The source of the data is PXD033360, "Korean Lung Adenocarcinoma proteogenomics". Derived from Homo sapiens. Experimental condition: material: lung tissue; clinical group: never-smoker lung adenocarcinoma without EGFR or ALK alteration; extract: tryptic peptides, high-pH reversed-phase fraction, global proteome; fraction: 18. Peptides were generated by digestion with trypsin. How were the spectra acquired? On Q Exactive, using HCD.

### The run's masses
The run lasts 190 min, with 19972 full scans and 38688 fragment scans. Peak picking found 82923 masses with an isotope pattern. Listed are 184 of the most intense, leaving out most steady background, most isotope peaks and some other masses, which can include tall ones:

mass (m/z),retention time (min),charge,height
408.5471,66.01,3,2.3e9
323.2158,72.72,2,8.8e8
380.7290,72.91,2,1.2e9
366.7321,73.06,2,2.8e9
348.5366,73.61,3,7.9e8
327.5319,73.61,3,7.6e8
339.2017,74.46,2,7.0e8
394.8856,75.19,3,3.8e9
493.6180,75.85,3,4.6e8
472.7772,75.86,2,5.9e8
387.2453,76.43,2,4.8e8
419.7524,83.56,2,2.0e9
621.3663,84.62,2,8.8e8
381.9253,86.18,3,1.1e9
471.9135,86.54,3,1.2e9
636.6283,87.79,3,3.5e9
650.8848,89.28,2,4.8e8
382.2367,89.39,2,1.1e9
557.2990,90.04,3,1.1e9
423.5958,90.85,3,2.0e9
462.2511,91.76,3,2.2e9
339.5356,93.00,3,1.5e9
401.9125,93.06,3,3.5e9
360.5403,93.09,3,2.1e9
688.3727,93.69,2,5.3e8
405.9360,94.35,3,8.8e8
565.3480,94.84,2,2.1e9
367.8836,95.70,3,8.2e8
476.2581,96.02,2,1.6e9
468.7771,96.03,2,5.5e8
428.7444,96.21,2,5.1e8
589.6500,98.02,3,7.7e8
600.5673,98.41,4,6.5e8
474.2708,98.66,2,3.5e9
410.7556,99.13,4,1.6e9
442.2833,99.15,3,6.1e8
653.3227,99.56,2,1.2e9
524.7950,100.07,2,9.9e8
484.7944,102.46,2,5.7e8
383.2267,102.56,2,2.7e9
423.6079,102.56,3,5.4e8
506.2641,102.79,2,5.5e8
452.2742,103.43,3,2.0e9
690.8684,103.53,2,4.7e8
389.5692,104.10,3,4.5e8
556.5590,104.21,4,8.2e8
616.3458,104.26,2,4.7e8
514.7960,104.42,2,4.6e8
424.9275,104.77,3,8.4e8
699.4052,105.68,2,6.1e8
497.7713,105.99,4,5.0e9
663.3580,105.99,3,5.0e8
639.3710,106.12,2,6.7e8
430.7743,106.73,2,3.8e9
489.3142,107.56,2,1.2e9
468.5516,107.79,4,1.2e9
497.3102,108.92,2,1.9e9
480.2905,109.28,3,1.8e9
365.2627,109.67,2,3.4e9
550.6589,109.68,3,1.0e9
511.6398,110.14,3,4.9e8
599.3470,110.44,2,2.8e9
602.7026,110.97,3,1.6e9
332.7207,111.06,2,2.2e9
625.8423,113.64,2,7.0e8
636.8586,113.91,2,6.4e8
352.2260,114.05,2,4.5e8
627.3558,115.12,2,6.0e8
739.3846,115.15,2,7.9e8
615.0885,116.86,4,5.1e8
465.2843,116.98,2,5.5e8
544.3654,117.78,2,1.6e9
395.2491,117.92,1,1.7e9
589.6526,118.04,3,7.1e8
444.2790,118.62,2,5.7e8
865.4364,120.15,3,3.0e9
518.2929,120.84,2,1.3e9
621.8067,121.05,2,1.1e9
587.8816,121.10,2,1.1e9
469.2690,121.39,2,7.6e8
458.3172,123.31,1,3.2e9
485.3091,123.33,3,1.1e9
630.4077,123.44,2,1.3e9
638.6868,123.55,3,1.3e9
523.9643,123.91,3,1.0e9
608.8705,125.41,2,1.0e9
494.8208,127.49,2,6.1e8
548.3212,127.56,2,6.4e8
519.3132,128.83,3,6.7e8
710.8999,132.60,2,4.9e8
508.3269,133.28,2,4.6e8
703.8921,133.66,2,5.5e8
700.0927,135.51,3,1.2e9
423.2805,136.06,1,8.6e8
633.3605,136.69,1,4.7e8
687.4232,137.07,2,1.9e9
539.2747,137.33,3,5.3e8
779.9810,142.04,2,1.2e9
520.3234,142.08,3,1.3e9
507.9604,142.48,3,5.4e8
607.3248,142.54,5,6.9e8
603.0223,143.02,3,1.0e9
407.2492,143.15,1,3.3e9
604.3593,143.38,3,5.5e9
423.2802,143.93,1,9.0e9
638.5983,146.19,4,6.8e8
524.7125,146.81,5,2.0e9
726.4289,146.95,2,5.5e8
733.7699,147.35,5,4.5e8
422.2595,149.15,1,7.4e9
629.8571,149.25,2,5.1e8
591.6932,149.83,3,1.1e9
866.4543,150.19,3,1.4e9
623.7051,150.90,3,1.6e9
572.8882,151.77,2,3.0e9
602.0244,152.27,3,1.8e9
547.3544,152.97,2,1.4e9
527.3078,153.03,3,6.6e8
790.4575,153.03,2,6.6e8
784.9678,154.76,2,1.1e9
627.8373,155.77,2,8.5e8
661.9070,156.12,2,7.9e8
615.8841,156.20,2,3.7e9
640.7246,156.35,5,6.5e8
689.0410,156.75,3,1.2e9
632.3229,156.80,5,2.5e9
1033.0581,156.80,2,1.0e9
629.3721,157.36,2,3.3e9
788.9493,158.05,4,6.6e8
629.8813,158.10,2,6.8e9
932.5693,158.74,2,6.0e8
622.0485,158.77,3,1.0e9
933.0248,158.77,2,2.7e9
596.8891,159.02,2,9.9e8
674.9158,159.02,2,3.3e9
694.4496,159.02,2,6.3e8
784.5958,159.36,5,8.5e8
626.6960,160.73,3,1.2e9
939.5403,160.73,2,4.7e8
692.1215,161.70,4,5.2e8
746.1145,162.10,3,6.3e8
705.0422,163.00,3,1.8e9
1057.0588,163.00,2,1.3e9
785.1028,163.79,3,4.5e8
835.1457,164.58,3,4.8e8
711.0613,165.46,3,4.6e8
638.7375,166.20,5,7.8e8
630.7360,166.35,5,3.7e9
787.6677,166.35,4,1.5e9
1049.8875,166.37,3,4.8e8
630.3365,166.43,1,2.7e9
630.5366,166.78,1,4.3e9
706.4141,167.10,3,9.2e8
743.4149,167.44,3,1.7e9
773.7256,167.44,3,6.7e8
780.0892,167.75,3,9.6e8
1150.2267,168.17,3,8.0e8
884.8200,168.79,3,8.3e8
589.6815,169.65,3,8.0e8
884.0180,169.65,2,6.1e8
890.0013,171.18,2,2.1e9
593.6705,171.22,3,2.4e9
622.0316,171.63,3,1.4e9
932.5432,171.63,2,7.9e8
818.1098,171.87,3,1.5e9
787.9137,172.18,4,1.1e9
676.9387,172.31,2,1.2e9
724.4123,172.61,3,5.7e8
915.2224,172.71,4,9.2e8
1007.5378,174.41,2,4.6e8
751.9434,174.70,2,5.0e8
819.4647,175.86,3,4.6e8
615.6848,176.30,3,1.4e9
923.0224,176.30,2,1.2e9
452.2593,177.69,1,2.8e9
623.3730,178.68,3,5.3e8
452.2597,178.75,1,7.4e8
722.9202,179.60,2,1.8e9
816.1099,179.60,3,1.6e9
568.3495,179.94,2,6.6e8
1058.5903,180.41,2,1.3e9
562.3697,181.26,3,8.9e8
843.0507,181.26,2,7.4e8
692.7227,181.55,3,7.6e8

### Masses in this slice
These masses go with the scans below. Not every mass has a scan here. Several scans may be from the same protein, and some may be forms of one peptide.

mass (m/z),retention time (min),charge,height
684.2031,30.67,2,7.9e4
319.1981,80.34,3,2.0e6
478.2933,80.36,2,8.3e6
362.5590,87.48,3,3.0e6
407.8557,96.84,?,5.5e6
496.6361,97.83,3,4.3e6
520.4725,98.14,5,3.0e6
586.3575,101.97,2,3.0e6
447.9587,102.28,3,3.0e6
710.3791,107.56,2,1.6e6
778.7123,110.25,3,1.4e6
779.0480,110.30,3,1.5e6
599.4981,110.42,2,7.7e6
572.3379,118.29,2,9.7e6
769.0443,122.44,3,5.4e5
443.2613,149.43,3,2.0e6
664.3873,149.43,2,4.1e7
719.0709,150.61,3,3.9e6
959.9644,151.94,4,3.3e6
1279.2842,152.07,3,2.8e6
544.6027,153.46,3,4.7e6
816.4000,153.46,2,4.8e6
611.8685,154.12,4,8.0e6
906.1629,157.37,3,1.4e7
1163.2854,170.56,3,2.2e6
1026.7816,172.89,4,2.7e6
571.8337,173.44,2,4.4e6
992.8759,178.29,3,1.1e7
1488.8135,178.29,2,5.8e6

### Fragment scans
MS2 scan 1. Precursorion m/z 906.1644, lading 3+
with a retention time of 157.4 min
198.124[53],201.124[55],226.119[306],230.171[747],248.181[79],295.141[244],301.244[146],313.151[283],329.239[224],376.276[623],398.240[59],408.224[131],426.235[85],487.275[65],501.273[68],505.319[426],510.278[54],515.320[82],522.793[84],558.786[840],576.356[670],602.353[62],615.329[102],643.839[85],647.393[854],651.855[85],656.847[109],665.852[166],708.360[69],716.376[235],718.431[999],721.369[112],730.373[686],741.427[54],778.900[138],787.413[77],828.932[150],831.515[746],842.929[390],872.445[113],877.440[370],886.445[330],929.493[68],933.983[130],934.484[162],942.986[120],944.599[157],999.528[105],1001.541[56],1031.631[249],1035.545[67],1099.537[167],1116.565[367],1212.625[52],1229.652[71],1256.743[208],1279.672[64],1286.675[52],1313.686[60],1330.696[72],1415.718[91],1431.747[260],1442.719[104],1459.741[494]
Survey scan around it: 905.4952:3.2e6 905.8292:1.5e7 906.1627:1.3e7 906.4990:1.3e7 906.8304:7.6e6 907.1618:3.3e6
Best match: [+229.1629]-VWSRNEDITEPQSILAAAEK[+229.1629] via the M+1 peak (prob. 99%)
From: Glutathione S-transferase kappa 1 (GSTK1, Q9Y2Q3)
Peak assignments:
m/z 198.124: int PQ-CO
m/z 201.124: int SI
m/z 226.119: int PQ
m/z 230.171: whole tag
m/z 295.141: int PQS-H2O
m/z 301.244: a1+
m/z 313.151: int PQS
m/z 329.239: b1+
m/z 376.276: y1+
m/z 426.235: int PQSI
m/z 501.273: b6++
m/z 505.319: y2+
m/z 515.320: b2+
m/z 558.786: b7++
m/z 576.356: y3+
m/z 602.353: b3+
m/z 615.329: b8++
m/z 647.393: y4+
m/z 656.847: b9-H2O++
m/z 665.852: b9++
m/z 718.431: y5+
m/z 721.369: b10-H2O++
m/z 730.373: b10++
m/z 741.427: b4-NH3+
m/z 778.900: b11++
m/z 831.515: y6+
m/z 842.929: b12++
m/z 877.440: b13-H2O++
m/z 886.445: b13++
m/z 933.983: b14-H2O++
m/z 934.484: b14-H2O++ iso1
m/z 942.986: b14++
m/z 944.599: y7+
m/z 999.528: b15++
m/z 1001.541: b6+
m/z 1031.631: y8+
m/z 1099.537: b7-NH3+
m/z 1116.565: b7+
m/z 1212.625: b8-NH3+
m/z 1229.652: b8+
m/z 1256.743: y10+
m/z 1330.696: b9+
m/z 1431.747: a10+
m/z 1442.719: b10-NH3+
m/z 1459.741: b10+

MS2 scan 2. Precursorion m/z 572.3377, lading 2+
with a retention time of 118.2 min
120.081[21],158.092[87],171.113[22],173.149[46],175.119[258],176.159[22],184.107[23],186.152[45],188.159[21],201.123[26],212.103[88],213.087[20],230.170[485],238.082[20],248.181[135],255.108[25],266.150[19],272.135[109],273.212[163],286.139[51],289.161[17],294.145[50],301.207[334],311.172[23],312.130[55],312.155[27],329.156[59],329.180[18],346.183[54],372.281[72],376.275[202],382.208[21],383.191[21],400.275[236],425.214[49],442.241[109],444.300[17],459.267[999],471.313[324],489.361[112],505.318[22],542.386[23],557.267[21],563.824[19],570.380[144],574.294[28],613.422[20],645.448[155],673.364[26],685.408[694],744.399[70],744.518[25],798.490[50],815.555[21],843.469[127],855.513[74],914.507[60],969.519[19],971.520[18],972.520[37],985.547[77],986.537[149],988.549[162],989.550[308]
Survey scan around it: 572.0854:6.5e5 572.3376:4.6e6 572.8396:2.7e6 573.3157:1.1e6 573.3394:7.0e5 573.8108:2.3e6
Best match: [+229.1629]-AVAVDLGNR (prob. 99%)
From: Polyribonucleotide nucleotidyltransferase 1, mitochondrial (PNPT1, Q8TCS8)
Peak assignments:
m/z 158.092: y1-NH3+
m/z 171.113: int VA
m/z 175.119: y1+
m/z 230.170: whole tag
m/z 272.135: y2-NH3+
m/z 273.212: a1+
m/z 286.139: int AVD
m/z 289.161: y2+
m/z 301.207: b1+
m/z 329.156: y3-NH3+
m/z 346.183: y3+
m/z 372.281: a2+
m/z 400.275: b2+
m/z 442.241: y4-NH3+
m/z 459.267: y4+
m/z 471.313: b3+
m/z 542.386: a4+
m/z 557.267: y5-NH3+
m/z 563.824: parent-NH3++
m/z 570.380: b4+
m/z 574.294: y5+
m/z 673.364: y6+
m/z 685.408: b5+
m/z 744.399: y7+
m/z 798.490: b6+
m/z 843.469: y8+
m/z 855.513: b7+

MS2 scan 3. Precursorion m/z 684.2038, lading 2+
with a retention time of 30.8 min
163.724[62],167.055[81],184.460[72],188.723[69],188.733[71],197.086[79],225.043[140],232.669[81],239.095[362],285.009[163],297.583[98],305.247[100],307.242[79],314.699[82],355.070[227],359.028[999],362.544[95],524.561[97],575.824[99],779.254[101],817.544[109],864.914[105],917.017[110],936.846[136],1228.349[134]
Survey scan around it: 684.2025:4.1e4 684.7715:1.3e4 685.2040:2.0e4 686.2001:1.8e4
Best match: unidentified

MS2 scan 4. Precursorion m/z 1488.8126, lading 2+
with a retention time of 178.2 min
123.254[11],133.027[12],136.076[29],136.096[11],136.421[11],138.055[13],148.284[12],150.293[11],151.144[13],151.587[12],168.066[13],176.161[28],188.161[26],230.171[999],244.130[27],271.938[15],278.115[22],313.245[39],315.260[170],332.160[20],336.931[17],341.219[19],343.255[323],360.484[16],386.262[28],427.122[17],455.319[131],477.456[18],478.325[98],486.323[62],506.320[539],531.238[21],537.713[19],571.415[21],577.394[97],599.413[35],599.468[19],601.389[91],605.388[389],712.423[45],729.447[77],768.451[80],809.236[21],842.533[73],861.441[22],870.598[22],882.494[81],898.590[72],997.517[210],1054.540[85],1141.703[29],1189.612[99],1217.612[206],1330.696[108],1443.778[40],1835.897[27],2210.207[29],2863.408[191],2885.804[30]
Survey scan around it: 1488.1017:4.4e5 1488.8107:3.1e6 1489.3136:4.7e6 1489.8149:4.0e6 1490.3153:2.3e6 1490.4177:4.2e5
Best match: [+229.1629]-LYVYNDGYLLNYDLSVLQK[+229.1629]PQ (prob. 99%)
From: Olfactomedin-4 (OLFM4, Q6UX06)
Peak assignments:
m/z 136.076: Y immonium
m/z 230.171: whole tag
m/z 244.130: y2+
m/z 278.115: int YN
m/z 315.260: a1+
m/z 341.219: int LLN
m/z 343.255: b1+
m/z 455.319: int K[+229.1629]P
m/z 478.325: a2+
m/z 486.323: int QK[+229.1629]
m/z 506.320: b2+
m/z 577.394: a3+
m/z 599.413: int LQK[+229.1629]
m/z 601.389: y3+
m/z 605.388: b3+
m/z 712.423: y4-NH3+
m/z 729.447: y4+
m/z 768.451: b4+
m/z 842.533: y5+
m/z 882.494: b5+
m/z 997.517: b6+
m/z 1054.540: b7+
m/z 1189.612: a8+
m/z 1217.612: b8+
m/z 1330.696: b9+
m/z 1443.778: b10+
m/z 1835.897: b13+

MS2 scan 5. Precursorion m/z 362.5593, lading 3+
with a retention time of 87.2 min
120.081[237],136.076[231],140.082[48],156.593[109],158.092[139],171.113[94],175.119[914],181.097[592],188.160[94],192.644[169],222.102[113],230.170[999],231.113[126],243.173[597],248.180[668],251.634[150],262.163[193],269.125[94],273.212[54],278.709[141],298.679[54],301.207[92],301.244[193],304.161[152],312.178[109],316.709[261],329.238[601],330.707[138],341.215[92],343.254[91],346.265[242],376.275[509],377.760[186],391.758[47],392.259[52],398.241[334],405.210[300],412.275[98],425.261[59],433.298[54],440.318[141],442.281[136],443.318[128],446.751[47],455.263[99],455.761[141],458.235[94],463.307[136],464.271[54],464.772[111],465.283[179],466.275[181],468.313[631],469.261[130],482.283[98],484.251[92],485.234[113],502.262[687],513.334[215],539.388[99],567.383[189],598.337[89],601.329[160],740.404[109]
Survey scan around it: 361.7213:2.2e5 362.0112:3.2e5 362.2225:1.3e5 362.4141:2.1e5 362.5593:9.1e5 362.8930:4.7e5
Best match: [+229.1629]-VRVPTER (prob. 99%)
From: Phosphatidylinositol 3,4,5-trisphosphate 5-phosphatase 2 (INPPL1, O15357)
Peak assignments:
m/z 158.092: y1-NH3+
m/z 175.119: y1+
m/z 230.170: whole tag
m/z 243.173: b2++
m/z 251.634: y4++
m/z 301.244: a1+
m/z 304.161: y2+
m/z 329.238: b1+
m/z 391.758: b5++
m/z 405.210: y3+
m/z 468.313: b2-NH3+
m/z 484.251: y4-H2O+
m/z 485.234: y4-NH3+
m/z 502.262: y4+
m/z 567.383: b3-NH3+
m/z 601.329: y5+
m/z 740.404: y6-NH3+

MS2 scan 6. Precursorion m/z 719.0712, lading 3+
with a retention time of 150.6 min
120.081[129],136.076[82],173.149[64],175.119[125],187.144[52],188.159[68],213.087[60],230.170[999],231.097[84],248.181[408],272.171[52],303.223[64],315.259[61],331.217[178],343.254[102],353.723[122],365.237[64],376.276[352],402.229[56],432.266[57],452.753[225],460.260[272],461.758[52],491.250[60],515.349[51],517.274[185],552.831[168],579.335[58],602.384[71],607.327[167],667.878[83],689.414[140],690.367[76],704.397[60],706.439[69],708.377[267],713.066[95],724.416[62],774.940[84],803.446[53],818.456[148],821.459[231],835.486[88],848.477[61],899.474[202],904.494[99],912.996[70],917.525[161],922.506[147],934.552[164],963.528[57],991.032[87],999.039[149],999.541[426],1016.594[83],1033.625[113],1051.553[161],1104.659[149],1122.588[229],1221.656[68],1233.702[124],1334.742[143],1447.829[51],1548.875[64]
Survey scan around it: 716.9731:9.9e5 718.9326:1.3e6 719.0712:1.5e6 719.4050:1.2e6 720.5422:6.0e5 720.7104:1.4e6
Best match: [+229.1629]-TEFTLTEAVVESSRK[+229.1629] (prob. 99%)
From: Telomeric repeat-binding factor 2 (TERF2, Q15554)
Peak assignments:
m/z 120.081: F immonium
m/z 213.087: int TE-H2O
m/z 230.170: whole tag
m/z 231.097: int TE
m/z 303.223: a1+
m/z 331.217: b1+
m/z 353.723: y4++
m/z 376.276: y1+
m/z 432.266: a2+
m/z 460.260: b2+
m/z 491.250: int EFTL
m/z 515.349: y2-NH3+
m/z 552.831: y8++
m/z 579.335: a3+
m/z 602.384: y3-NH3+
m/z 607.327: b3+
m/z 667.878: y10++
m/z 689.414: y4-NH3+
m/z 690.367: b4-H2O+
m/z 706.439: y4+
m/z 708.377: b4+
m/z 713.066: parent-H2O+++
m/z 724.416: y11++
m/z 774.940: y12++
m/z 803.446: b5-H2O+
m/z 818.456: y5-NH3+
m/z 821.459: b5+
m/z 835.486: y5+
m/z 848.477: y13++
m/z 904.494: b6-H2O+
m/z 912.996: y14++
m/z 917.525: y6-NH3+
m/z 922.506: b6+
m/z 934.552: y6+
m/z 1016.594: y7-NH3+
m/z 1033.625: y7+
m/z 1051.553: b7+
m/z 1104.659: y8+
m/z 1122.588: b8+
m/z 1221.656: b9+
m/z 1233.702: y9+
m/z 1334.742: y10+
m/z 1447.829: y11+
m/z 1548.875: y12+

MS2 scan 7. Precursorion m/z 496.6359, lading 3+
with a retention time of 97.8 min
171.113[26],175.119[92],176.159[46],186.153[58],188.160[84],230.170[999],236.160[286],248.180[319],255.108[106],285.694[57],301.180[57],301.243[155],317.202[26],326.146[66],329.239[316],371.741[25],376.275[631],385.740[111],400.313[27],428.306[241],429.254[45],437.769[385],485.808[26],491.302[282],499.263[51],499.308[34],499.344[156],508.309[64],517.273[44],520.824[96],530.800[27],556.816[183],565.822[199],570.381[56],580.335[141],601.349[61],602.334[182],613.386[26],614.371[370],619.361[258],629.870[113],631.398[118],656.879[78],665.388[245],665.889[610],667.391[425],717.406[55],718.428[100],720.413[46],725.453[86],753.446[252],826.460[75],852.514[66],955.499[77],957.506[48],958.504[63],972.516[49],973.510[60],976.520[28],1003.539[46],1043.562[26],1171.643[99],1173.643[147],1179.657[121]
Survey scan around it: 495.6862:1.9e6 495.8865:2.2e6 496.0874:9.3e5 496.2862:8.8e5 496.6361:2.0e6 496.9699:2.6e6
Best match: [+229.1629]-VVADRVQDK[+229.1629] (prob. 99%)
From: Threonine synthase-like 1 (THNSL1, Q8IYQ7)
Peak assignments:
m/z 171.113: int VA
m/z 230.170: whole tag
m/z 301.180: y3-H2O++
m/z 301.243: a1+
m/z 329.239: b1+
m/z 376.275: y1+
m/z 385.740: b5++
m/z 400.313: a2+
m/z 428.306: b2+
m/z 429.254: y5-NH3++
m/z 437.769: y5++
m/z 491.302: y2+
m/z 499.263: int DRVQ
m/z 499.308: b7++
m/z 499.344: b3+
m/z 530.800: y7++
m/z 556.816: b8++
m/z 580.335: y8++
m/z 601.349: y3-H2O+
m/z 602.334: y3-NH3+
m/z 614.371: b4+
m/z 619.361: y3+
m/z 718.428: y4+
m/z 753.446: b5-NH3+
m/z 852.514: b6-NH3+
m/z 1043.562: y7-NH3+

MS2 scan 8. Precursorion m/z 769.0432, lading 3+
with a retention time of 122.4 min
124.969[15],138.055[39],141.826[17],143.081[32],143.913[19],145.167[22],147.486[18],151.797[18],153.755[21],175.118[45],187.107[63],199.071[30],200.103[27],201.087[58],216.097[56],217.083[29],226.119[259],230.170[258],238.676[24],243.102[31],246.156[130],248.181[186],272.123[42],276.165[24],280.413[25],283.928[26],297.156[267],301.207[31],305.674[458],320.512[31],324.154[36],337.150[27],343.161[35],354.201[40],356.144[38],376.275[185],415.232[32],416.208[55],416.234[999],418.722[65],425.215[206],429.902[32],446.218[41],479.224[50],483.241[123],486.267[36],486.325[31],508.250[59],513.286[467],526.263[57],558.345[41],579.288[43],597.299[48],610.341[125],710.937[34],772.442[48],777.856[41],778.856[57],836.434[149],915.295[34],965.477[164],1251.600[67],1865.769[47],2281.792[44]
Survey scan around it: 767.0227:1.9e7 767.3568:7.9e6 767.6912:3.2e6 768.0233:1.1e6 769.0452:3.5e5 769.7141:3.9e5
Best match: [+229.1629]-ADPPPEESQAPQAQTAAAEAP (prob. 90%)
From: Protein Wiz (WIZ, O95785)
Peak assignments:
m/z 187.107: y2+
m/z 230.170: whole tag
m/z 272.123: int AAE
m/z 297.156: int QAP
m/z 301.207: b1+
m/z 324.154: int PPE
m/z 343.161: int AAAE
m/z 356.144: int PEE
m/z 416.234: b2+
m/z 425.215: int QAPQ
m/z 513.286: b3+
m/z 526.263: int PQAQT
m/z 597.299: int PQAQTA
m/z 610.341: b4+
m/z 836.434: b6+
m/z 965.477: b7+
m/z 1251.600: b10+

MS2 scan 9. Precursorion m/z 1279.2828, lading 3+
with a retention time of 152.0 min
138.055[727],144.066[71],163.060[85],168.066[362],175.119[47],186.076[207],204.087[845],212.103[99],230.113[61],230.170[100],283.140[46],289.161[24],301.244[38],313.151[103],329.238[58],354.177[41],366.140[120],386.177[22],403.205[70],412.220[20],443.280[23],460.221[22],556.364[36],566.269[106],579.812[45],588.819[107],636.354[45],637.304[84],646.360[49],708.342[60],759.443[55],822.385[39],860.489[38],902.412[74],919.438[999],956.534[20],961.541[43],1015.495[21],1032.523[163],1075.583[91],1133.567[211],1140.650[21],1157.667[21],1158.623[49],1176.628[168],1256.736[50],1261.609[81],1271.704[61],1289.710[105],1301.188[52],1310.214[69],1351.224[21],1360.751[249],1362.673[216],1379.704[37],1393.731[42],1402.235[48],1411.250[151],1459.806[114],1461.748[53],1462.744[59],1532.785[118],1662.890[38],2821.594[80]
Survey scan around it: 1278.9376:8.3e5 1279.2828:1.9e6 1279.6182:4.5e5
Best match: no reliable match

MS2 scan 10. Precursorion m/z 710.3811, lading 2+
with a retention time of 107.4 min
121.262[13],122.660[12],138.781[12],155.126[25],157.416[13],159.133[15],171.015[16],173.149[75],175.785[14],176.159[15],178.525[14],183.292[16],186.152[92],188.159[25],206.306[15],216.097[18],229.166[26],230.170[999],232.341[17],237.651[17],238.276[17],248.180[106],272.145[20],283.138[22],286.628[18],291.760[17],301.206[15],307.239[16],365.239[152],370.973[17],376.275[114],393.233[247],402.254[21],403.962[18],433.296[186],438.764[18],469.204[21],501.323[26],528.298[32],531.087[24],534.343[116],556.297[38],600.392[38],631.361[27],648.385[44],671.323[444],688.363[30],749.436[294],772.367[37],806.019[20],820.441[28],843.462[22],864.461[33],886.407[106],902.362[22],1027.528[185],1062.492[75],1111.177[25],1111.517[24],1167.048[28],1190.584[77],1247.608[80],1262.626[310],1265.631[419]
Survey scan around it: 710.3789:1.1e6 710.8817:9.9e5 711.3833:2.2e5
Best match: [+229.1629]-YYDTNTGK[+229.1629] (prob. 99%)
From: Olfactomedin-4 (OLFM4, Q6UX06)
Peak assignments:
m/z 216.097: int TN
m/z 230.170: whole tag
m/z 365.239: a1+
m/z 376.275: y1+
m/z 393.233: b1+
m/z 433.296: y2+
m/z 528.298: a2+
m/z 534.343: y3+
m/z 556.297: b2+
m/z 631.361: y4-NH3+
m/z 648.385: y4+
m/z 671.323: b3+
m/z 749.436: y5+
m/z 772.367: b4+
m/z 864.461: y6+
m/z 886.407: b5+
m/z 1027.528: y7+

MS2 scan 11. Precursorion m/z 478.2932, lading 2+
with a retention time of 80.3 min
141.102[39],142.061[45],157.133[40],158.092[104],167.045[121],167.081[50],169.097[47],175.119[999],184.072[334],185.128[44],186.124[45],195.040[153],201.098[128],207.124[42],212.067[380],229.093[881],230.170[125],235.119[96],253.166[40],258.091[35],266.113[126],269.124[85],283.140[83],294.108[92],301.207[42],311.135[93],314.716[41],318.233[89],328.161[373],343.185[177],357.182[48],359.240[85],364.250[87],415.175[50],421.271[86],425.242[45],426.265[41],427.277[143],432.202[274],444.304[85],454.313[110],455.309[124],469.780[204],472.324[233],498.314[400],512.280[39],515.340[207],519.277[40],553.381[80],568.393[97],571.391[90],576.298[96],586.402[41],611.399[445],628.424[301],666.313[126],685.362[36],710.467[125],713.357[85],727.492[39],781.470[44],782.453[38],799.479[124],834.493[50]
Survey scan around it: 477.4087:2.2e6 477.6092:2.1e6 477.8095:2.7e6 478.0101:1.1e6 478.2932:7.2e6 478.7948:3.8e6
Best match: NNVLAIRR (prob. 99%)
From: Olfactomedin-4 (OLFM4, Q6UX06)
Peak assignments:
m/z 157.133: int LA-CO
m/z 158.092: y1-NH3+
m/z 175.119: y1+
m/z 185.128: int LA
m/z 201.098: a2+
m/z 212.067: b2-NH3+
m/z 229.093: b2+
m/z 311.135: b3-NH3+
m/z 314.716: y5++
m/z 328.161: b3+
m/z 364.250: y6++
m/z 421.271: y7++
m/z 427.277: y3-NH3+
m/z 444.304: y3+
m/z 454.313: int LAIR
m/z 469.780: parent-NH3++
m/z 498.314: y4-NH3+
m/z 512.280: b5+
m/z 515.340: y4+
m/z 611.399: y5-NH3+
m/z 628.424: y5+
m/z 710.467: y6-NH3+
m/z 727.492: y6+
m/z 781.470: b7+

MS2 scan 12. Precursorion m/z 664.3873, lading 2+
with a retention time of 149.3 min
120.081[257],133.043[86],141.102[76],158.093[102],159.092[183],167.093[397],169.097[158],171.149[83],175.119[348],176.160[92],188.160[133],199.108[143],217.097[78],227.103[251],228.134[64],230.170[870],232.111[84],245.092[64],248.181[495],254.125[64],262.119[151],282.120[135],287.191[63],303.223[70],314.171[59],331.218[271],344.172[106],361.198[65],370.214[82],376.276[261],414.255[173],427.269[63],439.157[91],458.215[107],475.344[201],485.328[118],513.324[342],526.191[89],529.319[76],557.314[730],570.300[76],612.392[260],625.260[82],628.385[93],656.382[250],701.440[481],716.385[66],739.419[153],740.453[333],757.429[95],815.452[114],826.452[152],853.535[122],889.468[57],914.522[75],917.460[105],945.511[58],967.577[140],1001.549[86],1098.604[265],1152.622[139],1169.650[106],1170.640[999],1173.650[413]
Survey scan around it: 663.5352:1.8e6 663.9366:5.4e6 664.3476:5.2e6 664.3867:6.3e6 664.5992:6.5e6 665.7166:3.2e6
Best match: [+229.1629]-PSVVQLNWR (prob. 99%)
From: Olfactomedin-4 (OLFM4, Q6UX06)
Peak assignments:
m/z 158.093: y1-NH3+
m/z 159.092: W immonium
m/z 175.119: y1+
m/z 230.170: whole tag
m/z 344.172: y2-NH3+
m/z 361.198: y2+
m/z 414.255: b2+
m/z 458.215: y3-NH3+
m/z 485.328: a3+
m/z 513.324: b3+
m/z 612.392: b4+
m/z 716.385: y5+
m/z 740.453: b5+
m/z 815.452: y6+
m/z 853.535: b6+
m/z 914.522: y7+
m/z 967.577: b7+
m/z 1001.549: y8+

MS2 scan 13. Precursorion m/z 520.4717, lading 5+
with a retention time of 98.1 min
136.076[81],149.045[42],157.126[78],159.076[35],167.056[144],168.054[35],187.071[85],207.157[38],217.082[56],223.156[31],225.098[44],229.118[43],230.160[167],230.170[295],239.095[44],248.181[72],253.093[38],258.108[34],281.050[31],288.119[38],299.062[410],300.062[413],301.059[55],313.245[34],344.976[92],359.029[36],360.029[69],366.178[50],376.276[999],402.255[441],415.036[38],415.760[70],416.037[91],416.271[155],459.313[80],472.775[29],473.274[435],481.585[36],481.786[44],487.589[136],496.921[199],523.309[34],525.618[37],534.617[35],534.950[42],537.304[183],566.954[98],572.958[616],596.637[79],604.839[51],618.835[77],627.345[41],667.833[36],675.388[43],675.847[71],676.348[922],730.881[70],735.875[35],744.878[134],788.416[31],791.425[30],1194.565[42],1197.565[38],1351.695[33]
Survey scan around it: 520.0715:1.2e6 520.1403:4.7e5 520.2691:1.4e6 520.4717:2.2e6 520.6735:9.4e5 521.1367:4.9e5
Best match: [+229.1629]-NK[+229.1629]EDQYDHLDAADM[+15.9949]TK[+229.1629] via the M+1 peak (prob. 90%)
From: Heat shock 70 kDa protein 4 (HSPA4, P34932)
Peak assignments:
m/z 136.076: Y immonium
m/z 159.076: int DA-CO
m/z 187.071: int DA
m/z 225.098: int DH-CO
m/z 229.118: int LD
m/z 230.160: y2-H2O++
m/z 230.170: whole tag
m/z 253.093: int DH
m/z 258.108: int DAA
m/z 366.178: int DHL
m/z 376.276: y1+
m/z 415.760: b3++
m/z 459.313: y2-H2O+
m/z 473.274: b4++
m/z 496.921: b8+++
m/z 534.617: b9+++
m/z 534.950: b9+++ iso1
m/z 537.304: b5++
m/z 572.958: b10+++
m/z 596.637: b11+++
m/z 618.835: b6++
m/z 667.833: b7-NH3++
m/z 675.388: y4-CH4SO+
m/z 676.348: b7++
m/z 735.875: b8-H2O++
m/z 744.878: b8++
m/z 1351.695: b7+

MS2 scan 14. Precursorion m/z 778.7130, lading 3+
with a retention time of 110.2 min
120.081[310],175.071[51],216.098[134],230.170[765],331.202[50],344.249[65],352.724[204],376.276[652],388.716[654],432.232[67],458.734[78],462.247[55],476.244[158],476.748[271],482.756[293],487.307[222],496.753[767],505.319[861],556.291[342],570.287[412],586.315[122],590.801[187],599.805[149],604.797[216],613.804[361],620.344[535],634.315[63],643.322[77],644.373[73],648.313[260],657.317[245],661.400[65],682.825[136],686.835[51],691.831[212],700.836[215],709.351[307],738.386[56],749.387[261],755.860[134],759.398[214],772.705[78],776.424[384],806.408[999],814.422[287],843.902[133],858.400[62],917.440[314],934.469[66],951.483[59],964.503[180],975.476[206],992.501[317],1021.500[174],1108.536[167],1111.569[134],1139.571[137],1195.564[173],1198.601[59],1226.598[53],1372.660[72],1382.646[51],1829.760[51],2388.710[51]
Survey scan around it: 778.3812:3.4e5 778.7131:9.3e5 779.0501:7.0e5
Best match: [+229.1629]-RFQDSEFSSSQGEDEK[+229.1629] (prob. 99%)
From: Soluble lamin-associated protein of 75 kDa (FAM169A, Q9Y6X4)
Peak assignments:
m/z 120.081: F immonium
m/z 175.071: int SS
m/z 216.098: int SQ
m/z 230.170: whole tag
m/z 331.202: b3++
m/z 376.276: y1+
m/z 388.716: b4++
m/z 432.232: b5++
m/z 458.734: y6-H2O++
m/z 487.307: y2-H2O+
m/z 496.753: b6++
m/z 505.319: y2+
m/z 570.287: b7++
m/z 604.797: b8-H2O++
m/z 613.804: b8++
m/z 620.344: y3+
m/z 644.373: b3-NH3+
m/z 648.313: b9-H2O++
m/z 657.317: b9++
m/z 661.400: b3+
m/z 691.831: b10-H2O++
m/z 700.836: b10++
m/z 749.387: y4+
m/z 755.860: b11-H2O++
m/z 759.398: b4-NH3+
m/z 772.705: parent-H2O+++
m/z 776.424: b4+
m/z 806.408: y5+
m/z 917.440: y6-NH3+
m/z 934.469: y6+
m/z 964.503: a6+
m/z 975.476: b6-NH3+
m/z 992.501: b6+
m/z 1021.500: y7+
m/z 1108.536: y8+
m/z 1111.569: a7+
m/z 1139.571: b7+
m/z 1195.564: y9+
m/z 1198.601: a8+
m/z 1226.598: b8+
m/z 1382.646: b10-H2O+

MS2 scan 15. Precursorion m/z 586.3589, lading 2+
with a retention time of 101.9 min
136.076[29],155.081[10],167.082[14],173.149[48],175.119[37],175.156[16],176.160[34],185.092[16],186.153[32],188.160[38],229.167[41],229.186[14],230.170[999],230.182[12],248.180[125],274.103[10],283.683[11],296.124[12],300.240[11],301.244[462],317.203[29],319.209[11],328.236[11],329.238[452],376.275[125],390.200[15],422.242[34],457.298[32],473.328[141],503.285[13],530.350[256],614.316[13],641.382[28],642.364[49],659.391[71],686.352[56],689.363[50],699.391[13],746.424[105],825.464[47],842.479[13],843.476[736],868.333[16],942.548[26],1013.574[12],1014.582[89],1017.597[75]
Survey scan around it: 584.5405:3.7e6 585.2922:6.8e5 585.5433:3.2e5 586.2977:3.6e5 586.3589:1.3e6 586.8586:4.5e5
Best match: [+229.1629]-VPSEGPK[+229.1629] (prob. 99%)
From: BAG family molecular chaperone regulator 3 (BAG3, O95817)
Peak assignments:
m/z 155.081: int GP
m/z 167.082: int PS-H2O
m/z 185.092: int PS
m/z 230.170: whole tag
m/z 274.103: int SEG
m/z 301.244: a1+
m/z 329.238: b1+
m/z 376.275: y1+
m/z 422.242: y6++
m/z 473.328: y2+
m/z 530.350: y3+
m/z 641.382: y4-H2O+
m/z 642.364: b4+
m/z 659.391: y4+
m/z 699.391: b5+
m/z 746.424: y5+
m/z 825.464: y6-H2O+
m/z 843.476: y6+

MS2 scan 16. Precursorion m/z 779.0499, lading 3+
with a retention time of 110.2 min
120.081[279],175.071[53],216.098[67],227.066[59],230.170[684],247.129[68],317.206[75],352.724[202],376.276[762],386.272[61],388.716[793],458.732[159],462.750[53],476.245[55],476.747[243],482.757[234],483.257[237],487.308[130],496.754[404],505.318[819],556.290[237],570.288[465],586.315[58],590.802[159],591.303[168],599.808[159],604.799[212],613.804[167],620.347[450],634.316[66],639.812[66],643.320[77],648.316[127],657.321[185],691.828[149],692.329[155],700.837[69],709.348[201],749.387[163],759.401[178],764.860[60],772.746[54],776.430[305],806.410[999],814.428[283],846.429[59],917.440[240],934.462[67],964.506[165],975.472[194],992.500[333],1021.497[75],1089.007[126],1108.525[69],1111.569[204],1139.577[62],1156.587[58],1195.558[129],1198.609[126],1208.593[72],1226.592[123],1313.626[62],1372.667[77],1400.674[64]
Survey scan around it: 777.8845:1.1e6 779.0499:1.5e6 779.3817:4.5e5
Best match: [+229.1629]-RFQDSEFSSSQGEDEK[+229.1629] via the M+1 peak (prob. 99%)
From: Soluble lamin-associated protein of 75 kDa (FAM169A, Q9Y6X4)
Peak assignments:
m/z 120.081: F immonium
m/z 175.071: int SS
m/z 216.098: int SQ
m/z 230.170: whole tag
m/z 376.276: y1+
m/z 386.272: b1+
m/z 388.716: b4++
m/z 458.732: y6-H2O++
m/z 487.308: y2-H2O+
m/z 496.754: b6++
m/z 505.318: y2+
m/z 570.288: b7++
m/z 604.799: b8-H2O++
m/z 613.804: b8++
m/z 620.347: y3+
m/z 648.316: b9-H2O++
m/z 657.321: b9++
m/z 691.828: b10-H2O++
m/z 692.329: b10-NH3++
m/z 700.837: b10++
m/z 749.387: y4+
m/z 759.401: b4-NH3+
m/z 764.860: b11++
m/z 776.430: b4+
m/z 806.410: y5+
m/z 846.429: b5-NH3+
m/z 917.440: y6-NH3+
m/z 934.462: y6+
m/z 964.506: a6+
m/z 975.472: b6-NH3+
m/z 992.500: b6+
m/z 1021.497: y7+
m/z 1108.525: y8+
m/z 1111.569: a7+
m/z 1139.577: b7+
m/z 1195.558: y9+
m/z 1198.609: a8+
m/z 1208.593: b8-H2O+
m/z 1226.592: b8+
m/z 1313.626: b9+
m/z 1372.667: a10+
m/z 1400.674: b10+

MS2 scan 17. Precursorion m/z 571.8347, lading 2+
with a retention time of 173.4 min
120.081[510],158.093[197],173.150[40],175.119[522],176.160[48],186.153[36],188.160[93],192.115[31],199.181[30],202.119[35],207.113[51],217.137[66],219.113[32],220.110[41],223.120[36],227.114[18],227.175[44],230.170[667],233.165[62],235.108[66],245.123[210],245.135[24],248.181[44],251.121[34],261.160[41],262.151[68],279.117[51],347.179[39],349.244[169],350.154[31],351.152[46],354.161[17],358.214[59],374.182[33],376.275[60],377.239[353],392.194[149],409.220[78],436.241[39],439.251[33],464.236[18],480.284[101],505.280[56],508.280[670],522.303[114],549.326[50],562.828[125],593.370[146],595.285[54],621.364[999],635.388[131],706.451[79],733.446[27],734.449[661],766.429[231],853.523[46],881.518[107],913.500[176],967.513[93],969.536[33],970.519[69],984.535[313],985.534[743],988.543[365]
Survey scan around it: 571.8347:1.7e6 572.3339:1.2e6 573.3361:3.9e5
Best match: [+229.1629]-FMLLFSR (prob. 99%)
From: AP-1 complex subunit sigma-1A (AP1S1, P61966) (or a close relative)
Peak assignments:
m/z 120.081: F immonium
m/z 158.093: y1-NH3+
m/z 175.119: y1+
m/z 199.181: int LL-CO
m/z 207.113: int FS-CO
m/z 227.175: int LL
m/z 230.170: whole tag
m/z 233.165: int LF-CO
m/z 235.108: int FS
m/z 245.123: y2-NH3+
m/z 261.160: int LF
m/z 262.151: y2+
m/z 349.244: a1+
m/z 358.214: int MLL
m/z 377.239: b1+
m/z 392.194: y3-NH3+
m/z 409.220: y3+
m/z 480.284: a2+
m/z 505.280: y4-NH3+
m/z 508.280: b2+
m/z 522.303: y4+
m/z 562.828: parent-H2O++
m/z 593.370: a3+
m/z 621.364: b3+
m/z 635.388: y5+
m/z 706.451: a4+
m/z 734.449: b4+
m/z 766.429: y6+
m/z 853.523: a5+
m/z 881.518: b5+

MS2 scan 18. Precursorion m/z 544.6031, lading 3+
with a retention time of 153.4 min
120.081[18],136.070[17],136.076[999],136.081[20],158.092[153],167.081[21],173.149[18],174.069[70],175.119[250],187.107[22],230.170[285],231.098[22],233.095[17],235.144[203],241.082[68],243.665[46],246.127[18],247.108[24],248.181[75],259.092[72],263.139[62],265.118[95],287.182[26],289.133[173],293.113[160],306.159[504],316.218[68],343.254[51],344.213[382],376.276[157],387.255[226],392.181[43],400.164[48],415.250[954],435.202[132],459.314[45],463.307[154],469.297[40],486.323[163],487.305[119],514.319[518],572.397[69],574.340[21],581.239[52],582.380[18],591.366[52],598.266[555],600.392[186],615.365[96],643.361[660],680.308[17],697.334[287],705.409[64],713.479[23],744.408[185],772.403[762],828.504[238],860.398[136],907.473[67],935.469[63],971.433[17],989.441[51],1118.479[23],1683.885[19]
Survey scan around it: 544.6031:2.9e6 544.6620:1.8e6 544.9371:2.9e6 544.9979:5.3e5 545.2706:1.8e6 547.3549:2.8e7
Best match: [+229.1629]-NAVEEYVYEMR (prob. 99%)
From: Heat shock 70 kDa protein 4 (HSPA4, P34932)
Peak assignments:
m/z 136.076: Y immonium
m/z 158.092: y1-NH3+
m/z 175.119: y1+
m/z 230.170: whole tag
m/z 231.098: int EE-CO
m/z 235.144: int YV-CO
m/z 241.082: int EE-H2O
m/z 259.092: int EE
m/z 263.139: int YV
m/z 265.118: int EY-CO
m/z 289.133: y2-NH3+
m/z 293.113: int EY
m/z 306.159: y2+
m/z 316.218: a1+
m/z 344.213: b1+
m/z 387.255: a2+
m/z 392.181: int EYV
m/z 415.250: b2+
m/z 435.202: y3+
m/z 486.323: a3+
m/z 514.319: b3+
m/z 581.239: y4-NH3+
m/z 598.266: y4+
m/z 615.365: a4+
m/z 643.361: b4+
m/z 680.308: y5-NH3+
m/z 697.334: y5+
m/z 744.408: a5+
m/z 772.403: b5+
m/z 860.398: y6+
m/z 907.473: a6+
m/z 935.469: b6+
m/z 971.433: y7-H2O+
m/z 989.441: y7+
m/z 1118.479: y8+
Likely co-fragmented peptide: [+229.1629]-IGSLIDVNQSK[+229.1629] (3+, m/z 544.66): y1+ 376.276, y2+ 463.307, b3+ 487.305, y3+ 591.366, b4+ 600.392, y4+ 705.409, b5+ 713.479, b6+ 828.504

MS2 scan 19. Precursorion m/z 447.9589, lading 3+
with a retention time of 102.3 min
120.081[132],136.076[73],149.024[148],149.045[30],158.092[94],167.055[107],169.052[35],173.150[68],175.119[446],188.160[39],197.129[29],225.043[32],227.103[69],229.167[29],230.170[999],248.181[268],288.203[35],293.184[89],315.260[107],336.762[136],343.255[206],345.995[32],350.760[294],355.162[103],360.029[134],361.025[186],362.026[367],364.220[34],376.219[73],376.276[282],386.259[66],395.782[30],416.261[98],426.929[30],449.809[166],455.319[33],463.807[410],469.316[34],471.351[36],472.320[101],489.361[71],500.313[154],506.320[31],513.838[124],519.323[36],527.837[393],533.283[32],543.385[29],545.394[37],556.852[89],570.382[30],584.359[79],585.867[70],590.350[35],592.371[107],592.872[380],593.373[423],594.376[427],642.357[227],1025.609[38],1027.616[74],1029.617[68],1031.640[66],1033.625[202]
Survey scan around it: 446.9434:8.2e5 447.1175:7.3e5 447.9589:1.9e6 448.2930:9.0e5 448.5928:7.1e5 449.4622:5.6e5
Best match: [+229.1629]-LK[+229.1629]PEQIR (prob. 95%)
From: Protein Wiz (WIZ, O95785)
Peak assignments:
m/z 158.092: y1-NH3+
m/z 175.119: y1+
m/z 230.170: whole tag
m/z 288.203: y2+
m/z 315.260: a1+
m/z 343.255: b1+
m/z 350.760: b2++
m/z 355.162: int PEQ
m/z 416.261: y3+
m/z 463.807: b4++
m/z 500.313: y6++
m/z 519.323: b5-NH3++
m/z 527.837: b5++
m/z 584.359: int K[+229.1629]PE
m/z 642.357: y5+

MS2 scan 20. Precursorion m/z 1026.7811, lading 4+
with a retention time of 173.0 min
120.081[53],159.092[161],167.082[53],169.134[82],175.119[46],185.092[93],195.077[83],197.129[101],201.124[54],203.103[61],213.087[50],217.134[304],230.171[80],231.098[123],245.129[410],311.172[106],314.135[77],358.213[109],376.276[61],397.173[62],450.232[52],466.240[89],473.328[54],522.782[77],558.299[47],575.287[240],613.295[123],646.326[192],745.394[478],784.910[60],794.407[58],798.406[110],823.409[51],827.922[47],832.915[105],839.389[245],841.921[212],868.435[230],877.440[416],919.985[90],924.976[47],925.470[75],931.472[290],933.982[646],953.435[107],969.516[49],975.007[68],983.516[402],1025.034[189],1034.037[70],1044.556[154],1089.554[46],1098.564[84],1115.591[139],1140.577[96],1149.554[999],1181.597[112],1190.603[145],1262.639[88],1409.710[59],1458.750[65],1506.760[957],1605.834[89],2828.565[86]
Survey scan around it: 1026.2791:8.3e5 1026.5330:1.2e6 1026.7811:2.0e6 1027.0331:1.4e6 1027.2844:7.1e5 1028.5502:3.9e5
Best match: [+229.1629]-ETDAVWLATQNHSALVTETTVVPFLPVNPEYSSTR via the M+2 peak (prob. 99%)
From: ARF GTPase-activating protein GIT2 (GIT2, Q14161)
Peak assignments:
m/z 120.081: F immonium
m/z 159.092: W immonium
m/z 169.134: int VP-CO
m/z 175.119: y1+
m/z 185.092: int TT-H2O
m/z 197.129: int VP
m/z 201.124: int VT
m/z 203.103: int TT
m/z 213.087: int TE-H2O
m/z 217.134: int PF-CO
m/z 230.171: whole tag
m/z 231.098: int TE
m/z 245.129: int PF
m/z 311.172: int PVN
m/z 358.213: int PFL
m/z 450.232: y4+
m/z 575.287: b3+
m/z 613.295: y5+
m/z 646.326: b4+
m/z 745.394: b5+
m/z 794.407: y14-H2O++
m/z 798.406: b12++
m/z 832.915: b13-H2O++
m/z 839.389: y7+
m/z 841.921: b13++
m/z 868.435: b14-H2O++
m/z 877.440: b14++
m/z 924.976: b15-H2O++
m/z 925.470: b15-NH3++
m/z 931.472: b6+
m/z 933.982: b15++
m/z 953.435: y8+
m/z 975.007: b16-NH3++
m/z 983.516: b16++
m/z 1025.034: b17-H2O++
m/z 1034.037: b17++
m/z 1044.556: b7+
m/z 1089.554: b18-H2O++
m/z 1098.564: b18++
m/z 1115.591: b8+
m/z 1140.577: b19-NH3++
m/z 1149.554: y10+
m/z 1190.603: b20-H2O++
m/z 1262.639: y11+
m/z 1409.710: y12+
m/z 1458.750: b11+
m/z 1506.760: y13+
m/z 1605.834: y14+

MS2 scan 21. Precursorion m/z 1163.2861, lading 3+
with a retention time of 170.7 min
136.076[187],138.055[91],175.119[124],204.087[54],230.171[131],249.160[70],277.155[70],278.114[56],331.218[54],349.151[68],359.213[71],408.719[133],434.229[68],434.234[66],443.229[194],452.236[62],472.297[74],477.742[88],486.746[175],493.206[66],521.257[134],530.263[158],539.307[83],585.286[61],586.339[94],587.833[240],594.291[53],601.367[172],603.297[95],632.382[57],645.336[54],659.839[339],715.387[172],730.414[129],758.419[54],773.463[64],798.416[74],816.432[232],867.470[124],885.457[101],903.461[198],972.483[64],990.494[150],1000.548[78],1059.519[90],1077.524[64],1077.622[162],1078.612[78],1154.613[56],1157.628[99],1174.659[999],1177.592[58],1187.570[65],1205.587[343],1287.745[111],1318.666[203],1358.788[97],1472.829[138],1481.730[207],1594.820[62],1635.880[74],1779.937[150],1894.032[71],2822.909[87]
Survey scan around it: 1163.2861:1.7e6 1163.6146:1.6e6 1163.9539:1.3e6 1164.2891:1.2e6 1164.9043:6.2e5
Best match: [+229.1629]-EINETSSSQLYLLGSYNALPPLHEALLER via the M+1 peak (prob. 99%)
From: Threonine synthase-like 1 (THNSL1, Q8IYQ7)
Peak assignments:
m/z 136.076: Y immonium
m/z 175.119: y1+
m/z 230.171: whole tag
m/z 249.160: int LY-CO
m/z 277.155: int LY
m/z 278.114: int YN
m/z 331.218: a1+
m/z 349.151: int YNA
m/z 359.213: b1+
m/z 434.234: y7++
m/z 472.297: b2+
m/z 539.307: y9++
m/z 586.339: b3+
m/z 587.833: y10++
m/z 601.367: y5+
m/z 645.336: int PPLHEA
m/z 715.387: b4+
m/z 730.414: y6+
m/z 798.416: b5-H2O+
m/z 816.432: b5+
m/z 867.470: y7+
m/z 885.457: b6-H2O+
m/z 903.461: b6+
m/z 972.483: b7-H2O+
m/z 990.494: b7+
m/z 1059.519: b8-H2O+
m/z 1077.524: b8+
m/z 1157.628: y10-NH3+
m/z 1174.659: y10+
m/z 1177.592: a9+
m/z 1187.570: b9-H2O+
m/z 1205.587: b9+
m/z 1287.745: y11+
m/z 1318.666: b10+
m/z 1358.788: y12+
m/z 1472.829: y13+
m/z 1481.730: b11+
m/z 1594.820: b12+
m/z 1635.880: y14+
m/z 1779.937: y16+

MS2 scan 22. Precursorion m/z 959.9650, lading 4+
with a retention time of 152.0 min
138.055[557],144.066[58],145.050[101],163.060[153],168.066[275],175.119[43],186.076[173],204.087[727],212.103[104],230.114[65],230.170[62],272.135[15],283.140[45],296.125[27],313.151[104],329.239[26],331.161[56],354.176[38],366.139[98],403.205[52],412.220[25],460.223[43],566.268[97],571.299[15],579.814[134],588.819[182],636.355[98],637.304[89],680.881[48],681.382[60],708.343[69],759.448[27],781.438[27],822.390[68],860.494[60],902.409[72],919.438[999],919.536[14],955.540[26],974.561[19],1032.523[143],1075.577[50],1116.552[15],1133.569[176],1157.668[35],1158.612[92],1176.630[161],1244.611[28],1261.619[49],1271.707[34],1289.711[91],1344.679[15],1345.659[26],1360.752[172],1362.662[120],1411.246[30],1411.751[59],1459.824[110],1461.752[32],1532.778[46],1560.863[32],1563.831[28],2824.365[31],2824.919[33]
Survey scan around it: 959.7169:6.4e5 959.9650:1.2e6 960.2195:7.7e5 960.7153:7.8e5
Best match: unassigned

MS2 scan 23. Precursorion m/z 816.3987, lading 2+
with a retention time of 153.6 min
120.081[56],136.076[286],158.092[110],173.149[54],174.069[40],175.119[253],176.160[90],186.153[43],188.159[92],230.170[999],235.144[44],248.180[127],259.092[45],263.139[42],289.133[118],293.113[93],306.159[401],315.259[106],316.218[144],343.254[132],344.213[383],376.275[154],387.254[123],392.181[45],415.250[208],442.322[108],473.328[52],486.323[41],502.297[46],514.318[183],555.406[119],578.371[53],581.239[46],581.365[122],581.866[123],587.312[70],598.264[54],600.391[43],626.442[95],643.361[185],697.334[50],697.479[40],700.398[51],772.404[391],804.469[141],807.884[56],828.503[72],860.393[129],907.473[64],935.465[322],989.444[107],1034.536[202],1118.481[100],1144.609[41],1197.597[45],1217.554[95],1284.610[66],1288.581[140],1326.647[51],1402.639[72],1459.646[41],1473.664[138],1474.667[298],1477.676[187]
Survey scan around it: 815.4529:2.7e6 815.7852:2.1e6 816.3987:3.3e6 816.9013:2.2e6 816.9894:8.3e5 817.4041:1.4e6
Same neutral mass as scan 18, at another charge and at about the same time. The peaks in common include that scan's b6+, y1+, y2+, y4+, y5+, y6+, y7+ and y8+.
Best match: [+229.1629]-NAVEEYVYEMR (prob. 99%)
From: Heat shock 70 kDa protein 4 (HSPA4, P34932)
Peak assignments:
m/z 136.076: Y immonium
m/z 158.092: y1-NH3+
m/z 175.119: y1+
m/z 230.170: whole tag
m/z 235.144: int YV-CO
m/z 259.092: int EE
m/z 263.139: int YV
m/z 289.133: y2-NH3+
m/z 293.113: int EY
m/z 306.159: y2+
m/z 316.218: a1+
m/z 344.213: b1+
m/z 387.254: a2+
m/z 392.181: int EYV
m/z 415.250: b2+
m/z 486.323: a3+
m/z 514.318: b3+
m/z 581.239: y4-NH3+
m/z 598.264: y4+
m/z 643.361: b4+
m/z 697.334: y5+
m/z 772.404: b5+
m/z 807.884: parent-NH3++
m/z 860.393: y6+
m/z 907.473: a6+
m/z 935.465: b6+
m/z 989.444: y7+
m/z 1034.536: b7+
m/z 1118.481: y8+
m/z 1197.597: b8+
m/z 1217.554: y9+
m/z 1288.581: y10+
m/z 1326.647: b9+

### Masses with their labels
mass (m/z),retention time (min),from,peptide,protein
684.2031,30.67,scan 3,not assigned,-
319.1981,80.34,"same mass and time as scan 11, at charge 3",NNVLAIRR,OLFM4
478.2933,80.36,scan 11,NNVLAIRR,OLFM4
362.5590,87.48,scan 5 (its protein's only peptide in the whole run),[+229.1629]-VRVPTER,INPPL1 (rests on one peptide)
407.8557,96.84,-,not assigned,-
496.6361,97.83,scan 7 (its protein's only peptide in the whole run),[+229.1629]-VVADRVQDK[+229.1629],THNSL1 (rests on one peptide)
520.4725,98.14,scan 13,[+229.1629]-NK[+229.1629]EDQYDHLDAADM[+15.9949]TK[+229.1629] via the M+1 peak,HSPA4
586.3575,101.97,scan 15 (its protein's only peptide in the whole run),[+229.1629]-VPSEGPK[+229.1629],BAG3 (rests on one peptide)
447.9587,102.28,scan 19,[+229.1629]-LK[+229.1629]PEQIR,WIZ
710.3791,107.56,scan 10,[+229.1629]-YYDTNTGK[+229.1629],OLFM4
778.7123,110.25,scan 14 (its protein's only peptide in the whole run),[+229.1629]-RFQDSEFSSSQGEDEK[+229.1629],FAM169A (rests on one peptide)
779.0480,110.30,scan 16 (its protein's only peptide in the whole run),[+229.1629]-RFQDSEFSSSQGEDEK[+229.1629] via the M+1 peak,FAM169A (rests on one peptide)
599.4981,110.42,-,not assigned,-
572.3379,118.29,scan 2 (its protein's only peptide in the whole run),[+229.1629]-AVAVDLGNR,PNPT1 (rests on one peptide)
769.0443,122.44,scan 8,[+229.1629]-ADPPPEESQAPQAQTAAAEAP,WIZ
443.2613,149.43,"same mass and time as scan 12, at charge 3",[+229.1629]-PSVVQLNWR,OLFM4
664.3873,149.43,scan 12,[+229.1629]-PSVVQLNWR,OLFM4
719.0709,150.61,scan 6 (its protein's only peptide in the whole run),[+229.1629]-TEFTLTEAVVESSRK[+229.1629],TERF2 (rests on one peptide)
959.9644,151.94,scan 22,not assigned,-
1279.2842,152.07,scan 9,not assigned,-
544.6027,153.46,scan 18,[+229.1629]-NAVEEYVYEMR,HSPA4
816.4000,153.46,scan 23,[+229.1629]-NAVEEYVYEMR,HSPA4
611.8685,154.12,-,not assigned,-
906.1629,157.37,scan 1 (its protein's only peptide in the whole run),[+229.1629]-VWSRNEDITEPQSILAAAEK[+229.1629] via the M+1 peak,GSTK1 (rests on one peptide)
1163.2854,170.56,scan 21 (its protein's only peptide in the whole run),[+229.1629]-EINETSSSQLYLLGSYNALPPLHEALLER via the M+1 peak,THNSL1 (rests on one peptide)
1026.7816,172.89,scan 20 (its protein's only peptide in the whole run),[+229.1629]-ETDAVWLATQNHSALVTETTVVPFLPVNPEYSSTR via the M+2 peak,GIT2 (rests on one peptide)
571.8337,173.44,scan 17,[+229.1629]-FMLLFSR,AP1S1 (or a close relative)
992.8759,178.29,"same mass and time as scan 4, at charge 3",[+229.1629]-LYVYNDGYLLNYDLSVLQK[+229.1629]PQ,OLFM4
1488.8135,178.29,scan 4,[+229.1629]-LYVYNDGYLLNYDLSVLQK[+229.1629]PQ,OLFM4

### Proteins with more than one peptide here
- Scans 4, 10, 11 and 12: 4 peptides of Olfactomedin-4 (OLFM4, Q6UX06). These scans cover residues 207-214, 257-265, 456-463 and 490-510 of its 510 residues.
- Scans 7 and 21: 2 peptides of Threonine synthase-like 1 (THNSL1, Q8IYQ7). These scans cover residues 648-656 and 683-711 of its 743 residues.
- Scans 8 and 19: 2 peptides of Protein Wiz (WIZ, O95785). These scans cover residues 1176-1182 and 1631-1651 of its 1651 residues.
- Scans 13, 18 and 23: 2 peptides of Heat shock 70 kDa protein 4 (HSPA4, P34932). These scans cover residues 619-629 and 718-733 of its 840 residues.